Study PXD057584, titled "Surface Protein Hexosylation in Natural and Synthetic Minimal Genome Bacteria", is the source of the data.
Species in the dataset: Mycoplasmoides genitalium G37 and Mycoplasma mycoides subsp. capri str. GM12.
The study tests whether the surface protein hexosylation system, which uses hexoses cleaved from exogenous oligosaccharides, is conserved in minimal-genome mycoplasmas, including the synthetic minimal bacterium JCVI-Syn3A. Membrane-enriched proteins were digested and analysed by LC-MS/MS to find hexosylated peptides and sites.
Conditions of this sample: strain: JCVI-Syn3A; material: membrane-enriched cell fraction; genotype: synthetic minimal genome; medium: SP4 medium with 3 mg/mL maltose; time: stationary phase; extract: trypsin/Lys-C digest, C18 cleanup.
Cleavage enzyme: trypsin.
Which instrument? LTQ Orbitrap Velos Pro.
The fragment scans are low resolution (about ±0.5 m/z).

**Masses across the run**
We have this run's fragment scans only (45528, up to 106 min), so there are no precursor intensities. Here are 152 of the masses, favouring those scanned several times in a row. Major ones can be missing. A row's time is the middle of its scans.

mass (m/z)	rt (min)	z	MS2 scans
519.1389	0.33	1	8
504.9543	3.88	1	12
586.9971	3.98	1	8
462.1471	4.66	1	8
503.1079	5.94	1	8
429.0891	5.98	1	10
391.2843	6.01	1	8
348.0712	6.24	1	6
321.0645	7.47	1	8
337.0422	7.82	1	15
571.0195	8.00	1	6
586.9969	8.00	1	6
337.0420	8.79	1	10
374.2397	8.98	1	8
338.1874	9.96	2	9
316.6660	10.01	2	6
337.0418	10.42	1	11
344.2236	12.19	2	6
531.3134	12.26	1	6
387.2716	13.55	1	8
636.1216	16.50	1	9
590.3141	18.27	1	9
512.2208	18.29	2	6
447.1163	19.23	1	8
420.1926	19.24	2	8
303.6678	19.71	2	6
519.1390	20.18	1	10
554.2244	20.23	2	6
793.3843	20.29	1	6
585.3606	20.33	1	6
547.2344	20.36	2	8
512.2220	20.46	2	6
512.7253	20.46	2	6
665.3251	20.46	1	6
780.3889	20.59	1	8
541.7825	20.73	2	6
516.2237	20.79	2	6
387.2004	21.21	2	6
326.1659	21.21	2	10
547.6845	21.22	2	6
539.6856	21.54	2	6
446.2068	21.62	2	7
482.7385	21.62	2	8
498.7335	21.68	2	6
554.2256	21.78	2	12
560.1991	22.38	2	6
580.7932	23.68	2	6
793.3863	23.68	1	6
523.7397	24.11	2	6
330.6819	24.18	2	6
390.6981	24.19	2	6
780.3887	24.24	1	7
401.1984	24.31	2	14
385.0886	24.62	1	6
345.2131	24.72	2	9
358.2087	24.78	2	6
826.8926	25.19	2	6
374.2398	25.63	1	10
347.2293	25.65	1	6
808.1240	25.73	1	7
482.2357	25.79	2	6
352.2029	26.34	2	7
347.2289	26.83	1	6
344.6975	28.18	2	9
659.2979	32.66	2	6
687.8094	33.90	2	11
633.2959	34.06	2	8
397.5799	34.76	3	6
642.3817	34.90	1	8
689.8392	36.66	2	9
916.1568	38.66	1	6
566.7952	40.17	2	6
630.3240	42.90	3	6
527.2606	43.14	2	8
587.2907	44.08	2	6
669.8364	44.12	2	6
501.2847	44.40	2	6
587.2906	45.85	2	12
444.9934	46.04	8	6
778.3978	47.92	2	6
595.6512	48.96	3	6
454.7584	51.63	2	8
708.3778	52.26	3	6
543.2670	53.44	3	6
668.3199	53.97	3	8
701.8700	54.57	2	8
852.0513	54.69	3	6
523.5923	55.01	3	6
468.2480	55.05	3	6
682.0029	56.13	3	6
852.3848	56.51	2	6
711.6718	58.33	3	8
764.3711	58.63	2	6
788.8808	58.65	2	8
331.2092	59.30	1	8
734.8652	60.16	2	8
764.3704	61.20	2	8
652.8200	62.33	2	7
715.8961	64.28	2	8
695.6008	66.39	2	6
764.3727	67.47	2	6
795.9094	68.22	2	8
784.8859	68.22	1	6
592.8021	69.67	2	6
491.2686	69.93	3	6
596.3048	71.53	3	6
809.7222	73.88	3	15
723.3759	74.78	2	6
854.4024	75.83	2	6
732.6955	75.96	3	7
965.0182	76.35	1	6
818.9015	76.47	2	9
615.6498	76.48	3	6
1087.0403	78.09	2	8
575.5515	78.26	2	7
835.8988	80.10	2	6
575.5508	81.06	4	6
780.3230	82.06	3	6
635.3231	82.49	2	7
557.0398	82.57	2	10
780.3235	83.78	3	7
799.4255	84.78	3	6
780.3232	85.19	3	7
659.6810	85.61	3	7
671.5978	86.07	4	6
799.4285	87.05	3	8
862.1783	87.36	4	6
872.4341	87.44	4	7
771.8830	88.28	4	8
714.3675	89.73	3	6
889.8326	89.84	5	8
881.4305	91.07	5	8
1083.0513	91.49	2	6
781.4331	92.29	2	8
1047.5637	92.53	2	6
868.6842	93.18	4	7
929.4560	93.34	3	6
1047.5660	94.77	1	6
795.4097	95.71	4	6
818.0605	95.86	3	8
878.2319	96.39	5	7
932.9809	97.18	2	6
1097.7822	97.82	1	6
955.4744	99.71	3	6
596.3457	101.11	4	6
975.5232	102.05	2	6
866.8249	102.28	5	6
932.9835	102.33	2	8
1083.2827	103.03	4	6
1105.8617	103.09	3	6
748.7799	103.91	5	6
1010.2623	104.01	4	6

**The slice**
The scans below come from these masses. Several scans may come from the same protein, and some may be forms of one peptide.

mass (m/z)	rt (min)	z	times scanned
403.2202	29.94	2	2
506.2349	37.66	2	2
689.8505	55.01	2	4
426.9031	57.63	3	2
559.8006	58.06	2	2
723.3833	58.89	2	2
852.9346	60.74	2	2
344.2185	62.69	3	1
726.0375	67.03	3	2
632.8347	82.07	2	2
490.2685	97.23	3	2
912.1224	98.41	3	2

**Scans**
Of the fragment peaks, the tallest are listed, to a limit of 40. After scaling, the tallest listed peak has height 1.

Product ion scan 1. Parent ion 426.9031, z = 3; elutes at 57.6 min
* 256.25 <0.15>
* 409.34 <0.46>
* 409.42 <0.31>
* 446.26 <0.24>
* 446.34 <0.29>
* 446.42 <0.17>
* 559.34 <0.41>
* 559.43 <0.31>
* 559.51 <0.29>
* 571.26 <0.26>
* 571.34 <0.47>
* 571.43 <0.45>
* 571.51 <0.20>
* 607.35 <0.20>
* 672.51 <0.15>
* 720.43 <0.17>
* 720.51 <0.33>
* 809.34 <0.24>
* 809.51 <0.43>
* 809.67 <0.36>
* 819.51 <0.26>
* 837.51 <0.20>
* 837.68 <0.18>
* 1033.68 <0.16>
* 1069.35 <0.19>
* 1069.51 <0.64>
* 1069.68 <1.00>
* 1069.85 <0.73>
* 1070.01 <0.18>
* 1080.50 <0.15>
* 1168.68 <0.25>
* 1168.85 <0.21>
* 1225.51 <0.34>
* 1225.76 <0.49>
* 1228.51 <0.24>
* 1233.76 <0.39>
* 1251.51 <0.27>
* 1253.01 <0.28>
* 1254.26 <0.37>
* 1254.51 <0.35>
Likeliest peptide: YKEGEIIDIAK, probability 90%
Source protein: Penta-phosphate guanosine-3'-pyrophosphohydrolase (TS59_0522, A0AAE2EJA7, Mycoplasma mycoides)
Annotation: 446.34 = y4 | 559.34 = y5 | 607.35 = b5 | 672.51 = y6 | 720.51 = b6

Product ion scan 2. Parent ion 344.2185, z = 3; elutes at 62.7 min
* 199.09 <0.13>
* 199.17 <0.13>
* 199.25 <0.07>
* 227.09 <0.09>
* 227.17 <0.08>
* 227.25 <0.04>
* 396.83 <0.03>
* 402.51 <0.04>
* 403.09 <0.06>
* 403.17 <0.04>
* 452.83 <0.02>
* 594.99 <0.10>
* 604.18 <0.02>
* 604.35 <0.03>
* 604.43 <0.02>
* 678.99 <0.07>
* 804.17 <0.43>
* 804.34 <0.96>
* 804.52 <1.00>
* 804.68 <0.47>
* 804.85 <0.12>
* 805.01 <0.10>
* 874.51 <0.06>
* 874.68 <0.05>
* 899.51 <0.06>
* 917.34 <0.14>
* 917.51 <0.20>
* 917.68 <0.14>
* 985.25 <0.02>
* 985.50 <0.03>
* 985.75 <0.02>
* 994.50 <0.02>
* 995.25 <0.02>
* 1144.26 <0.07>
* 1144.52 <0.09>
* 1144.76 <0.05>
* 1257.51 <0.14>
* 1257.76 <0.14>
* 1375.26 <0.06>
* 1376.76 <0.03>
Likeliest peptide: IISIFGRPK, probability 80%
Source protein: Penta-phosphate guanosine-3'-pyrophosphohydrolase (TS59_0522, A0AAE2EJA7, Mycoplasma mycoides), if the peptide is right
Annotation: 199.09 = a2 | 227.17 = b2 | 403.09 = y7 2+ | 604.35 = y5 | 804.52 = y7 | 899.51 = y8-H2O | 917.51 = y8

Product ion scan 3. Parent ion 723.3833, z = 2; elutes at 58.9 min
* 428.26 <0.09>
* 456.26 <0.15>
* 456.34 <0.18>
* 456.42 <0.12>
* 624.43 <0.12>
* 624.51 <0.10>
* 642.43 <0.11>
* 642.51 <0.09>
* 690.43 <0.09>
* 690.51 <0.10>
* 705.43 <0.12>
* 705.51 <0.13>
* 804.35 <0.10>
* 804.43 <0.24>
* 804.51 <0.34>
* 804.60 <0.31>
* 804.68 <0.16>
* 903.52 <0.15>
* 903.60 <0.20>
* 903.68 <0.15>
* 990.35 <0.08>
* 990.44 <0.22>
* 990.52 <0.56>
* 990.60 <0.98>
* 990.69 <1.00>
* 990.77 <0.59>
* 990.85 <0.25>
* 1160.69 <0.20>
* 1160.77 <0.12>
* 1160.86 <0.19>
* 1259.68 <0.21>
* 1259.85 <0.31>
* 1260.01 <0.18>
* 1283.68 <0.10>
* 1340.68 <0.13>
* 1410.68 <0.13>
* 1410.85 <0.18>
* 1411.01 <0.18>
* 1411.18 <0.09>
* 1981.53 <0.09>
Likeliest peptide: ADVGISVNNASSLAK, probability 90%
Source protein: HAD ATPase, P-type, IC family protein (TS59_0997, A0AAE2EIK0, Mycoplasma mycoides)
Annotation: 428.26 = a5 | 456.34 = b5 | 624.43 = b7-H2O | 642.43 = b7 | 690.51 = y7 | 804.51 = y8 | 903.60 = y9 | 990.69 = y10 | 1160.69 = y12 | 1259.85 = y13

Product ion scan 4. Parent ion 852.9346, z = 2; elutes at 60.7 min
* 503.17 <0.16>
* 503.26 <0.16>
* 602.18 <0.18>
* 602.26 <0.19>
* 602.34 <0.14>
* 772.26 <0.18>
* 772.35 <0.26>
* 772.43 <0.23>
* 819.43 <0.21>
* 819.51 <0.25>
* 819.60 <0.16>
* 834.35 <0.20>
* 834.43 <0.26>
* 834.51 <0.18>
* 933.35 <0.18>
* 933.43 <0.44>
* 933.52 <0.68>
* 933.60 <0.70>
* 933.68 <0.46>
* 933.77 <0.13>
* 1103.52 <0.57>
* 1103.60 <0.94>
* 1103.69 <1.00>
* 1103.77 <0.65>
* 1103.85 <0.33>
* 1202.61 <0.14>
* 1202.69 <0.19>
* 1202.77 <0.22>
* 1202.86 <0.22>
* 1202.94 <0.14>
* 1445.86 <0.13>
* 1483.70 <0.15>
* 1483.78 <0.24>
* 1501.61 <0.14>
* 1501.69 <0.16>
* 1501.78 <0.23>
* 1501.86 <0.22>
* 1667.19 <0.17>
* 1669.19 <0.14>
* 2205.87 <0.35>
Likeliest peptide: VC(+57.02)DQVGINSNTSLIGK, probability 90%
Source protein: HAD ATPase, P-type, IC family protein (TS59_0997, A0AAE2EIK0, Mycoplasma mycoides)
Annotation: 503.17 = b4 | 602.26 = b5 | 772.35 = b7 | 819.51 = y8 | 933.60 = y9 | 1103.69 = y11 | 1202.77 = y12 | 1445.86 = y14 | 1483.78 = b14-H2O | 1501.78 = b14

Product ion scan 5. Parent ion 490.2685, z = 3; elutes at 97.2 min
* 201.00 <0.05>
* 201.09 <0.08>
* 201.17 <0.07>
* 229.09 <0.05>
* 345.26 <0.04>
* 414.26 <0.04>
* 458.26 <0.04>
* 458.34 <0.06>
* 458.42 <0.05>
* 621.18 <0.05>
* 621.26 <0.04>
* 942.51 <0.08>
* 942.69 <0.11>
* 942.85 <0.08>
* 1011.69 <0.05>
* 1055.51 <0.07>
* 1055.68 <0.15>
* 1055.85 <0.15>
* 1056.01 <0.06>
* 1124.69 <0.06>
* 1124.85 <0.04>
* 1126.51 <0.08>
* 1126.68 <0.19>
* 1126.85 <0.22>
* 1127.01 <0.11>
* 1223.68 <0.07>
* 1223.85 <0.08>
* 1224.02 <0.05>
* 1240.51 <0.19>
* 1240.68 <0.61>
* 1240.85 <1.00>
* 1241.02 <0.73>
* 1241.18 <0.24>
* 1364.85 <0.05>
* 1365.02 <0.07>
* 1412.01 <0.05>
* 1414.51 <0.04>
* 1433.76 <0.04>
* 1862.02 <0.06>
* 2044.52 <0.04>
Likeliest peptide: DLNALEHAFIIGR, probability 99%
Source protein: HAD ATPase, P-type, IC family protein (TS59_0997, A0AAE2EIK0, Mycoplasma mycoides)
Annotation: 201.09 = a2 | 229.09 = b2 | 345.26 = y3 | 414.26 = b4 | 458.34 = y4 | 621.18 = y11 2+ | 942.69 = y8 | 1011.69 = b9 | 1055.68 = y9 | 1124.69 = b10 | 1126.85 = y10 | 1223.85 = y11-NH3 | 1240.85 = y11

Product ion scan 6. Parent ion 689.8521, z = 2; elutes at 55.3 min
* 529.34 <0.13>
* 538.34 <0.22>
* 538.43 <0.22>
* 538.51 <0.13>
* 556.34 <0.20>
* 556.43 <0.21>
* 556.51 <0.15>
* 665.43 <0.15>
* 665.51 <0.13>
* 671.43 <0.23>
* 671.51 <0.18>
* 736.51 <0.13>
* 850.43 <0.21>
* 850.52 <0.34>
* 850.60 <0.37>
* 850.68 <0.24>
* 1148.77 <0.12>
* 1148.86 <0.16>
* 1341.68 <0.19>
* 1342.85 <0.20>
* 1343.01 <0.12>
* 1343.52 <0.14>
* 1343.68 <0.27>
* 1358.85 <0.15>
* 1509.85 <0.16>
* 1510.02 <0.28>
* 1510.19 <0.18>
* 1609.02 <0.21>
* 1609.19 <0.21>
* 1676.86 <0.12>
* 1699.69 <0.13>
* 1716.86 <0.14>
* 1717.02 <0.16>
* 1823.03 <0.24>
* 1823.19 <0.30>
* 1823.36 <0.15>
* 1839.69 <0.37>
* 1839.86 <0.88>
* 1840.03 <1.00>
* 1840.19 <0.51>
Likeliest peptide: TEANINAYINQK, probability 90%
Source protein: Penta-phosphate guanosine-3'-pyrophosphohydrolase (TS59_0522, A0AAE2EJA7, Mycoplasma mycoides)
Annotation: 529.34 = b5 | 665.43 = y5 | 736.51 = y6 | 850.60 = y7 | 1148.86 = y10

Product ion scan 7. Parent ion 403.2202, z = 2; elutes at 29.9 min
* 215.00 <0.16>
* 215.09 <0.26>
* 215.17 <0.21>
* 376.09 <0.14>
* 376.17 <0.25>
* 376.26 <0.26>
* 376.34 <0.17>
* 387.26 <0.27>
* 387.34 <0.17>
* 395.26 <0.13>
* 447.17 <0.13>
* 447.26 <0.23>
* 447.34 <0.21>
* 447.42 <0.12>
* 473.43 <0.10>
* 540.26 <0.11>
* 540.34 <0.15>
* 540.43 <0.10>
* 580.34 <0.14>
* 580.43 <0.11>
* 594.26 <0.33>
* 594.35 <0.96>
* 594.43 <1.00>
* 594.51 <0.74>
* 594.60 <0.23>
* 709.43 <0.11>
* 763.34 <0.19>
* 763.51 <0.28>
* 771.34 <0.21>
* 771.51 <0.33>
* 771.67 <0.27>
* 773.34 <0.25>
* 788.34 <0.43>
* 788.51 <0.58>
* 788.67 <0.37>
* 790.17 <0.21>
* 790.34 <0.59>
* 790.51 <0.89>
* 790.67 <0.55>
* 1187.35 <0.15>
Likeliest peptide: unidentified

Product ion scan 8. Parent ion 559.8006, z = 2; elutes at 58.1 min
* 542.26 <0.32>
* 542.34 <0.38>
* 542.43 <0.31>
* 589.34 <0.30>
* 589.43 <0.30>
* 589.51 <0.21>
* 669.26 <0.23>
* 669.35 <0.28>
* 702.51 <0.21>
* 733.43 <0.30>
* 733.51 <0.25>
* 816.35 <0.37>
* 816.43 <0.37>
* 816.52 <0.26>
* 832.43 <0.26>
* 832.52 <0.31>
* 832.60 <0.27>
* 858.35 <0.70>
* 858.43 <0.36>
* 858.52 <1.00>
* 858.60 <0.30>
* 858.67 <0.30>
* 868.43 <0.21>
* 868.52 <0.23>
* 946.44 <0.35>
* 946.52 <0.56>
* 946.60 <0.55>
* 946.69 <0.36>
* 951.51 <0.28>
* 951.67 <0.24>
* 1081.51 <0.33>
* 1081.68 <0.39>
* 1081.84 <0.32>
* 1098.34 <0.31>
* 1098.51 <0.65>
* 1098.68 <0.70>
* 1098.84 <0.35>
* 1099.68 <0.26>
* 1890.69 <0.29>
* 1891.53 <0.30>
Likeliest peptide: TADEILETVK, probability 60%
Source protein: Penta-phosphate guanosine-3'-pyrophosphohydrolase (TS59_0522, A0AAE2EJA7, Mycoplasma mycoides), if the peptide is right
Annotation: 589.43 = y5 | 702.51 = y6 | 946.52 = y8

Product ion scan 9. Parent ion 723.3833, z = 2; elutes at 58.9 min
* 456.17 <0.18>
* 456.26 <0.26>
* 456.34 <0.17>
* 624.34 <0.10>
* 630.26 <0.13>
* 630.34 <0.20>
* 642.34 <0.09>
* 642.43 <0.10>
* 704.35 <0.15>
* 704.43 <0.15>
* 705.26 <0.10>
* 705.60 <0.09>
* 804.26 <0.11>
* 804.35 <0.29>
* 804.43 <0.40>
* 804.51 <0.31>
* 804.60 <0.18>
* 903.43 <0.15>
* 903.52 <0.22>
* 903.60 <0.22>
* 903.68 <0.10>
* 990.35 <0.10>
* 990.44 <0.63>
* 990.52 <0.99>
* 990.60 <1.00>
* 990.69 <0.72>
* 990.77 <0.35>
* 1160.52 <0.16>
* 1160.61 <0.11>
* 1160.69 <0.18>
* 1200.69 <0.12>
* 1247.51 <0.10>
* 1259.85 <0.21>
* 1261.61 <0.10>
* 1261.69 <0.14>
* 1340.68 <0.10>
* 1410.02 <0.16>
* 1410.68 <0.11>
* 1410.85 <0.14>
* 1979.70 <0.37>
The same precursor as scan 3 and at about the same time. The peaks in common include scan 3's b5, b7, y8, y9, y10, y12 and y13.
Likeliest peptide: ADVGISVNNASSLAK, probability 90%
Source protein: HAD ATPase, P-type, IC family protein (TS59_0997, A0AAE2EIK0, Mycoplasma mycoides)
Annotation: 456.26 = b5 | 624.34 = b7-H2O | 630.34 = y13 2+ | 642.43 = b7 | 804.43 = y8 | 903.52 = y9 | 990.60 = y10 | 1160.69 = y12 | 1200.69 = a13 | 1259.85 = y13

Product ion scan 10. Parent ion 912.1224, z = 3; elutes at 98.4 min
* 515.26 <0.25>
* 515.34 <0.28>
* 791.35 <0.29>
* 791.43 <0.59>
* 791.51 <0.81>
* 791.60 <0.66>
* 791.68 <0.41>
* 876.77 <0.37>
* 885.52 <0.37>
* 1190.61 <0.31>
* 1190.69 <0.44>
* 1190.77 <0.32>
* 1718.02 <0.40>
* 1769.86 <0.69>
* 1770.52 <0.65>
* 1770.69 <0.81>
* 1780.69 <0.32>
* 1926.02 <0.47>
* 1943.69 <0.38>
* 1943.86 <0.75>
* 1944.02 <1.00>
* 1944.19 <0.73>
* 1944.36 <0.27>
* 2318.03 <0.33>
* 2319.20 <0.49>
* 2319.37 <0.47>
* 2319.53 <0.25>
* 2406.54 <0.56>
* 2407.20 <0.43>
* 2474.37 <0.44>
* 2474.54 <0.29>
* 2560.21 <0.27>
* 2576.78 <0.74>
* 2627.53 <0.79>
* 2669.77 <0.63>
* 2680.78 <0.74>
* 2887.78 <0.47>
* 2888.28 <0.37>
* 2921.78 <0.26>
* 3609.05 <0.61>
Likeliest peptide: unidentified

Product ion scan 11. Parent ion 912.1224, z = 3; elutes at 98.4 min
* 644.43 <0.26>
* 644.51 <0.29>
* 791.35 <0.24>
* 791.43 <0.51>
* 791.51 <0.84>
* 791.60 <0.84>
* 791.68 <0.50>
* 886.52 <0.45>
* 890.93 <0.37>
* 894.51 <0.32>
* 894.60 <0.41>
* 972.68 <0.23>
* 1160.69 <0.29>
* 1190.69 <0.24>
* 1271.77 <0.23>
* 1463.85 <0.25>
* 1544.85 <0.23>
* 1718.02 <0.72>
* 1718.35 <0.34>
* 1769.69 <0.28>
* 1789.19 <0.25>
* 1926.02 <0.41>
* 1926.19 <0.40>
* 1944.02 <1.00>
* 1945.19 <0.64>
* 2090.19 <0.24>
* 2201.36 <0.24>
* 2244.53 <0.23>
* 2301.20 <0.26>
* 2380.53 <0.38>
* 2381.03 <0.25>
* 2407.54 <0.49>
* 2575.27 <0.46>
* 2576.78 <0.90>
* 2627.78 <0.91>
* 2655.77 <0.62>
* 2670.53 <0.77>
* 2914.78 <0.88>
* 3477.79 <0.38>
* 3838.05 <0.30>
Likeliest peptide: NNVYQSLHTTLSDAN(+0.98)GNIFEVQIR, probability 55%; else NNVYQSLHTTLSDANGN(+0.98)IFEVQIR, probability 10%
Source protein: Penta-phosphate guanosine-3'-pyrophosphohydrolase (TS59_0522, A0AAE2EJA7, Mycoplasma mycoides), if the peptide is right
Annotation for the first candidate: 644.51 = y5 | 791.60 = y6 | 972.68 = b18 2+ | 1190.69 = y10 | 1271.77 = b11 | 1463.85 = y13 | 1544.85 = b14 | 1926.02 = b18-H2O | 1944.02 = b18 | 1945.19 = b18 M+1 | 2244.53 = y20 | 2301.20 = b21-H2O | 2407.54 = y21

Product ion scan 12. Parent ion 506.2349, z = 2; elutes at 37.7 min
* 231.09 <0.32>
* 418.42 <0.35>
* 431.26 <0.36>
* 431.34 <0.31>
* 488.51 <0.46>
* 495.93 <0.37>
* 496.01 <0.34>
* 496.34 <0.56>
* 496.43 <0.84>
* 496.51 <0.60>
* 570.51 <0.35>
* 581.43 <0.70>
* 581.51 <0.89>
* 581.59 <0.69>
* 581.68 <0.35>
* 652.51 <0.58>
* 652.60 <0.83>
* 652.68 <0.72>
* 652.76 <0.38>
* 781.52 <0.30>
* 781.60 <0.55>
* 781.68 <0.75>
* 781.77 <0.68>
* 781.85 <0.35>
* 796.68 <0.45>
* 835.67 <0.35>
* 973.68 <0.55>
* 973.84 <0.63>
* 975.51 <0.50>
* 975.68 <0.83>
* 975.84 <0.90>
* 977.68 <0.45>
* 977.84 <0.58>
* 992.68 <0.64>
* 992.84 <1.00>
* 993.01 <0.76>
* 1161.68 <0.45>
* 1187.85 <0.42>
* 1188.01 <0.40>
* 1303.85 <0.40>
Likeliest peptide: DDEAYASIK, probability 90%
Source protein: Penta-phosphate guanosine-3'-pyrophosphohydrolase (TS59_0522, A0AAE2EJA7, Mycoplasma mycoides)
Annotation: 231.09 = b2 | 418.42 = y4 | 431.26 = b4 | 581.51 = y5 | 652.60 = y6 | 781.68 = y7

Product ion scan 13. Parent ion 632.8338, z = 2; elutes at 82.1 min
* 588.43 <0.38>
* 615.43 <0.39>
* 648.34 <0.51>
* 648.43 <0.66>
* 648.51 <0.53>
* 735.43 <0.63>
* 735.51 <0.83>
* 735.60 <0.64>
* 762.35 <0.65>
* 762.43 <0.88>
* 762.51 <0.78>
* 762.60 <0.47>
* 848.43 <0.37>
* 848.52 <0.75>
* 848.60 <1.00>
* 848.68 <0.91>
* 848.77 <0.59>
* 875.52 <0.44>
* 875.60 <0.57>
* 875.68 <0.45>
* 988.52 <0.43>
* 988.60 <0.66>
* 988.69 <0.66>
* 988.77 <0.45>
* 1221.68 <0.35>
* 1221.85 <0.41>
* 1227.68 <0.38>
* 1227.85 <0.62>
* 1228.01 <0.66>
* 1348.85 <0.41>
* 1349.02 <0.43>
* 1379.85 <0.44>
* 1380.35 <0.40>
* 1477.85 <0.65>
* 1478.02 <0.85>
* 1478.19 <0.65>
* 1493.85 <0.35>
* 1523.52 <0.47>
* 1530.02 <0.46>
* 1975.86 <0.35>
Likeliest peptide: FEILNPQEFK, probability 80%
Source protein: Penta-phosphate guanosine-3'-pyrophosphohydrolase (TS59_0522, A0AAE2EJA7, Mycoplasma mycoides), if the peptide is right
Annotation: 648.43 = y5 | 762.43 = y6 | 875.60 = y7 | 988.60 = y8

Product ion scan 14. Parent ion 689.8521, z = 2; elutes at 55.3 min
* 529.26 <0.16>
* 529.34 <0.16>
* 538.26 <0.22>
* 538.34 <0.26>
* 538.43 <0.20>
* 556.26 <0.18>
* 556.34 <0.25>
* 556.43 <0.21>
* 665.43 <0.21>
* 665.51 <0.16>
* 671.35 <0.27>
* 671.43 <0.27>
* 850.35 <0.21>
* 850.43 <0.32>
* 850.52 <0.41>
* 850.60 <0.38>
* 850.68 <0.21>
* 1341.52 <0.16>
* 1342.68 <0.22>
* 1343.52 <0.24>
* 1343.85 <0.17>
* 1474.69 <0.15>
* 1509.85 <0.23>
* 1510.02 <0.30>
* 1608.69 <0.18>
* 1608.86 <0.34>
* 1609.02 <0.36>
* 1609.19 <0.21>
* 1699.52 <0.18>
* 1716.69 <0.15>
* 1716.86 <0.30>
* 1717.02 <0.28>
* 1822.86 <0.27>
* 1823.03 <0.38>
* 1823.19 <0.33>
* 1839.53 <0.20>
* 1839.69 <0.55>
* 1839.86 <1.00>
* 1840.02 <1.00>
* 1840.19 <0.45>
The same precursor as scan 6 and at about the same time. Recurring here: that scan's b5, y5 and y7.
Likeliest peptide: TEANINAYINQK, probability 60%
Source protein: Penta-phosphate guanosine-3'-pyrophosphohydrolase (TS59_0522, A0AAE2EJA7, Mycoplasma mycoides), if the peptide is right
Annotation: 529.26 = b5 | 665.43 = y5 | 850.52 = y7

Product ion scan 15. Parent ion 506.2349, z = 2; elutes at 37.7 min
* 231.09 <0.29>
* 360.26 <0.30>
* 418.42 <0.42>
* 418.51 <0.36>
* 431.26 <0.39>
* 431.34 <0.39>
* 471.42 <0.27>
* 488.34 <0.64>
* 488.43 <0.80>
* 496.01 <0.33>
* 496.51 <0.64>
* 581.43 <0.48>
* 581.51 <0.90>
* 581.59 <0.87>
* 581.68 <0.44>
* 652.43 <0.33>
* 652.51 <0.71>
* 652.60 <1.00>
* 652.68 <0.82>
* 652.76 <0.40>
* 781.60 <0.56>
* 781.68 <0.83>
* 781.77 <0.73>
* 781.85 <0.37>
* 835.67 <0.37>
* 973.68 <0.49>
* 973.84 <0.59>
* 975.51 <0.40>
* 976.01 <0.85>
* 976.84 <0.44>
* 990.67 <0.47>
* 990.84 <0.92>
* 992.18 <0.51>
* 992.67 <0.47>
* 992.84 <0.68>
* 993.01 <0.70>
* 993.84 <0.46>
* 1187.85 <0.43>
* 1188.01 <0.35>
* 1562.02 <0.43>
Same precursor as scan 12 and at about the same time. The peaks in common include that scan's b2, b4, y4, y5, y6 and y7.
Likeliest peptide: DDEAYASIK, probability 90%
Source protein: Penta-phosphate guanosine-3'-pyrophosphohydrolase (TS59_0522, A0AAE2EJA7, Mycoplasma mycoides)
Annotation: 231.09 = b2 | 360.26 = b3 | 418.42 = y4 | 431.34 = b4 | 581.51 = y5 | 652.60 = y6 | 781.68 = y7

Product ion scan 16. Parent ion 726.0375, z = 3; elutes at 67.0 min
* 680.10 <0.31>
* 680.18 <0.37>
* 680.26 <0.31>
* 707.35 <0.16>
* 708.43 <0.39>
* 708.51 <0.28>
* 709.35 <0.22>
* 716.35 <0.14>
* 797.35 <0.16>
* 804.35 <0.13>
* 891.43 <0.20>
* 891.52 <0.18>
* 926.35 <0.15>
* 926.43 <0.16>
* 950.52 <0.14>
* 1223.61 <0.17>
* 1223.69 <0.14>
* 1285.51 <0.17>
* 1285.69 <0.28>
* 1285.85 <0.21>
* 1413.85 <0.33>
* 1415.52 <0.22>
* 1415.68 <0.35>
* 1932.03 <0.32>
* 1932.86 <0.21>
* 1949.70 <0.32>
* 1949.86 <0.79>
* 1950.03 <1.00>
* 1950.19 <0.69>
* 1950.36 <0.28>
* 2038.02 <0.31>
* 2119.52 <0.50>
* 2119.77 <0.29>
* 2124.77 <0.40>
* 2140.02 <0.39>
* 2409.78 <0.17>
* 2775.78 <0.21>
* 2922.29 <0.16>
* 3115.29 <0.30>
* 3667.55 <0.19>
Likeliest peptide: ILDLDKSEDQQSSIEQSIK, probability 45%
Source protein: Penta-phosphate guanosine-3'-pyrophosphohydrolase (TS59_0522, A0AAE2EJA7, Mycoplasma mycoides), if the peptide is right
Annotation: 804.35 = y7 or y14 2+ | 891.43 = y8 | 1285.69 = b11 | 1950.03 = y17

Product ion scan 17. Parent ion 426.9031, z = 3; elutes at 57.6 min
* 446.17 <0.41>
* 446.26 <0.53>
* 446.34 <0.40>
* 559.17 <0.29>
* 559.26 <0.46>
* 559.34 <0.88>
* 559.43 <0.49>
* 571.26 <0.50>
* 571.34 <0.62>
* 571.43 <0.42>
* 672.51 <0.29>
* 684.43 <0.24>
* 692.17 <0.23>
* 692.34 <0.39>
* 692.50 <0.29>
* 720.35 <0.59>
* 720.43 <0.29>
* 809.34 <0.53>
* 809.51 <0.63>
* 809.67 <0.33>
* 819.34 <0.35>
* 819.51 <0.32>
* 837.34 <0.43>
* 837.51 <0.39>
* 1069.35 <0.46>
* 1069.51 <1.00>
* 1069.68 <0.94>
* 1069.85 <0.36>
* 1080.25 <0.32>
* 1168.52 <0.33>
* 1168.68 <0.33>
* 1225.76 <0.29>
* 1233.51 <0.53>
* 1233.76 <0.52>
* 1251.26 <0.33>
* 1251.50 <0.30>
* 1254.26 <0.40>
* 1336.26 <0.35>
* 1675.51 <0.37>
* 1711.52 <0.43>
Same precursor as scan 1 and at about the same time. Shared peaks include that scan's b6, y4, y5 and y6.
Likeliest peptide: YKEGEIIDIAK, probability 90%
Source protein: Penta-phosphate guanosine-3'-pyrophosphohydrolase (TS59_0522, A0AAE2EJA7, Mycoplasma mycoides)
Annotation: 446.26 = y4 | 559.34 = y5 | 672.51 = y6 | 720.35 = b6

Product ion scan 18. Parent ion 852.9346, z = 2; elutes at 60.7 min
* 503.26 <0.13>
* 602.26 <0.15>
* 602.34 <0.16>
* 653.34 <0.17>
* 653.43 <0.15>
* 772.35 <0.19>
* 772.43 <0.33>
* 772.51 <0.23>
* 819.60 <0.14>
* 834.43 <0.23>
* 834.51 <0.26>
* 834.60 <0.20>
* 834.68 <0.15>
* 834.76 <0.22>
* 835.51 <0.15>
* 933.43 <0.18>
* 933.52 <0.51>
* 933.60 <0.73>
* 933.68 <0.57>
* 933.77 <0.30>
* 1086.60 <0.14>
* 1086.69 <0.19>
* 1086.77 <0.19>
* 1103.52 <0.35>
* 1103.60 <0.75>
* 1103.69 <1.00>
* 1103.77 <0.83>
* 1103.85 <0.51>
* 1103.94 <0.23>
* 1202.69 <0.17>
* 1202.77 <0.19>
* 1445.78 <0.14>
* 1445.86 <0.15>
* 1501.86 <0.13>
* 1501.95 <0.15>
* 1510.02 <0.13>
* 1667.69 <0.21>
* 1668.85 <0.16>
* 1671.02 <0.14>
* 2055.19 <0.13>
The same precursor as scan 4 and at about the same time. Recurring here: scan 4's b5, b7, b14, y8, y9, y11, y12 and y14.
Likeliest peptide: VC(+57.02)DQVGINSNTSLIGK, probability 90%
Source protein: HAD ATPase, P-type, IC family protein (TS59_0997, A0AAE2EIK0, Mycoplasma mycoides)
Annotation: 503.26 = b4 | 602.34 = b5 | 772.43 = b7 | 819.60 = y8 | 933.60 = y9 | 1086.77 = y11-NH3 | 1103.69 = y11 | 1202.77 = y12 | 1445.86 = y14 | 1501.95 = b14

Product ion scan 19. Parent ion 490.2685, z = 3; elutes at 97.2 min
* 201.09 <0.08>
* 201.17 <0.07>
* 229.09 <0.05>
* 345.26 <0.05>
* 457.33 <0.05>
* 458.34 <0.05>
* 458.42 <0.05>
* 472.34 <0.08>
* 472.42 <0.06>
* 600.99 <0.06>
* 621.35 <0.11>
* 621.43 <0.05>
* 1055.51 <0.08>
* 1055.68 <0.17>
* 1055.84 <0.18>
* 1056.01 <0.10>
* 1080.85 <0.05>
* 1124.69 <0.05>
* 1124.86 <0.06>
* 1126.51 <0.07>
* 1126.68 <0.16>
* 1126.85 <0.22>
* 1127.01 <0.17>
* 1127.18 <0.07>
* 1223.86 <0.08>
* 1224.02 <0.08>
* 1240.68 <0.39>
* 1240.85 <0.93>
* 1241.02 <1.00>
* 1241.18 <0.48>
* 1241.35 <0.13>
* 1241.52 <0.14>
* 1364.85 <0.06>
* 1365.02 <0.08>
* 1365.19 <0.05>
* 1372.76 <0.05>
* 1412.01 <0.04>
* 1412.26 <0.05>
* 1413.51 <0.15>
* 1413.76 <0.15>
Same precursor as scan 5 and at about the same time. Recurring here: scan 5's b2, b10, y3, y4, y9, y10 and y11.
Likeliest peptide: DLNALEHAFIIGR, probability 90%
Source protein: HAD ATPase, P-type, IC family protein (TS59_0997, A0AAE2EIK0, Mycoplasma mycoides)
Annotation: 201.09 = a2 | 229.09 = b2 | 345.26 = y3 | 458.42 = y4 | 1055.84 = y9 | 1124.86 = b10 | 1126.85 = y10 | 1223.86 = y11-NH3 | 1241.02 = y11

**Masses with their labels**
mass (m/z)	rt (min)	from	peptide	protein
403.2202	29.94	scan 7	not assigned	-
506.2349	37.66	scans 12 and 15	DDEAYASIK	Penta-phosphate guanosine-3'-pyrophosphohydrolase (A0AAE2EJA7)
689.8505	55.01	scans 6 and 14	TEANINAYINQK	Penta-phosphate guanosine-3'-pyrophosphohydrolase (A0AAE2EJA7)
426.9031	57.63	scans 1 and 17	YKEGEIIDIAK	Penta-phosphate guanosine-3'-pyrophosphohydrolase (A0AAE2EJA7)
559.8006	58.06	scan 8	TADEILETVK (uncertain)	Penta-phosphate guanosine-3'-pyrophosphohydrolase (A0AAE2EJA7), if the peptide is right
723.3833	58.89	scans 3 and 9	ADVGISVNNASSLAK	HAD ATPase, P-type, IC family protein (A0AAE2EIK0)
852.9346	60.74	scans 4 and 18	VC(+57.02)DQVGINSNTSLIGK	HAD ATPase, P-type, IC family protein (A0AAE2EIK0)
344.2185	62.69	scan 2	IISIFGRPK (uncertain)	Penta-phosphate guanosine-3'-pyrophosphohydrolase (A0AAE2EJA7), if the peptide is right
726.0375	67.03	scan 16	ILDLDKSEDQQSSIEQSIK (only a guess)	Penta-phosphate guanosine-3'-pyrophosphohydrolase (A0AAE2EJA7), if the peptide is right
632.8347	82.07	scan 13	FEILNPQEFK (uncertain)	Penta-phosphate guanosine-3'-pyrophosphohydrolase (A0AAE2EJA7), if the peptide is right
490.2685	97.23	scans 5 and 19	DLNALEHAFIIGR	HAD ATPase, P-type, IC family protein (A0AAE2EIK0)
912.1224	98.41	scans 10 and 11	NNVYQSLHTTLSDAN(+0.98)GNIFEVQIR (uncertain)	Penta-phosphate guanosine-3'-pyrophosphohydrolase (A0AAE2EJA7), if the peptide is right

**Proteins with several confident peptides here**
- Scans 1, 6, 12, 15 and 17: 3 peptides of Penta-phosphate guanosine-3'-pyrophosphohydrolase (TS59_0522, A0AAE2EJA7, Mycoplasma mycoides). These scans cover residues 358-368, 517-528 and 582-590 of its 750 residues. Scans 2, 8, 11, 13, 14 and 16 may belong here too.
- Scans 3, 4, 5, 9, 18 and 19: 3 peptides of HAD ATPase, P-type, IC family protein (TS59_0997, A0AAE2EIK0, Mycoplasma mycoides). These scans cover residues 555-570, 627-641 and 652-664 of its 885 residues.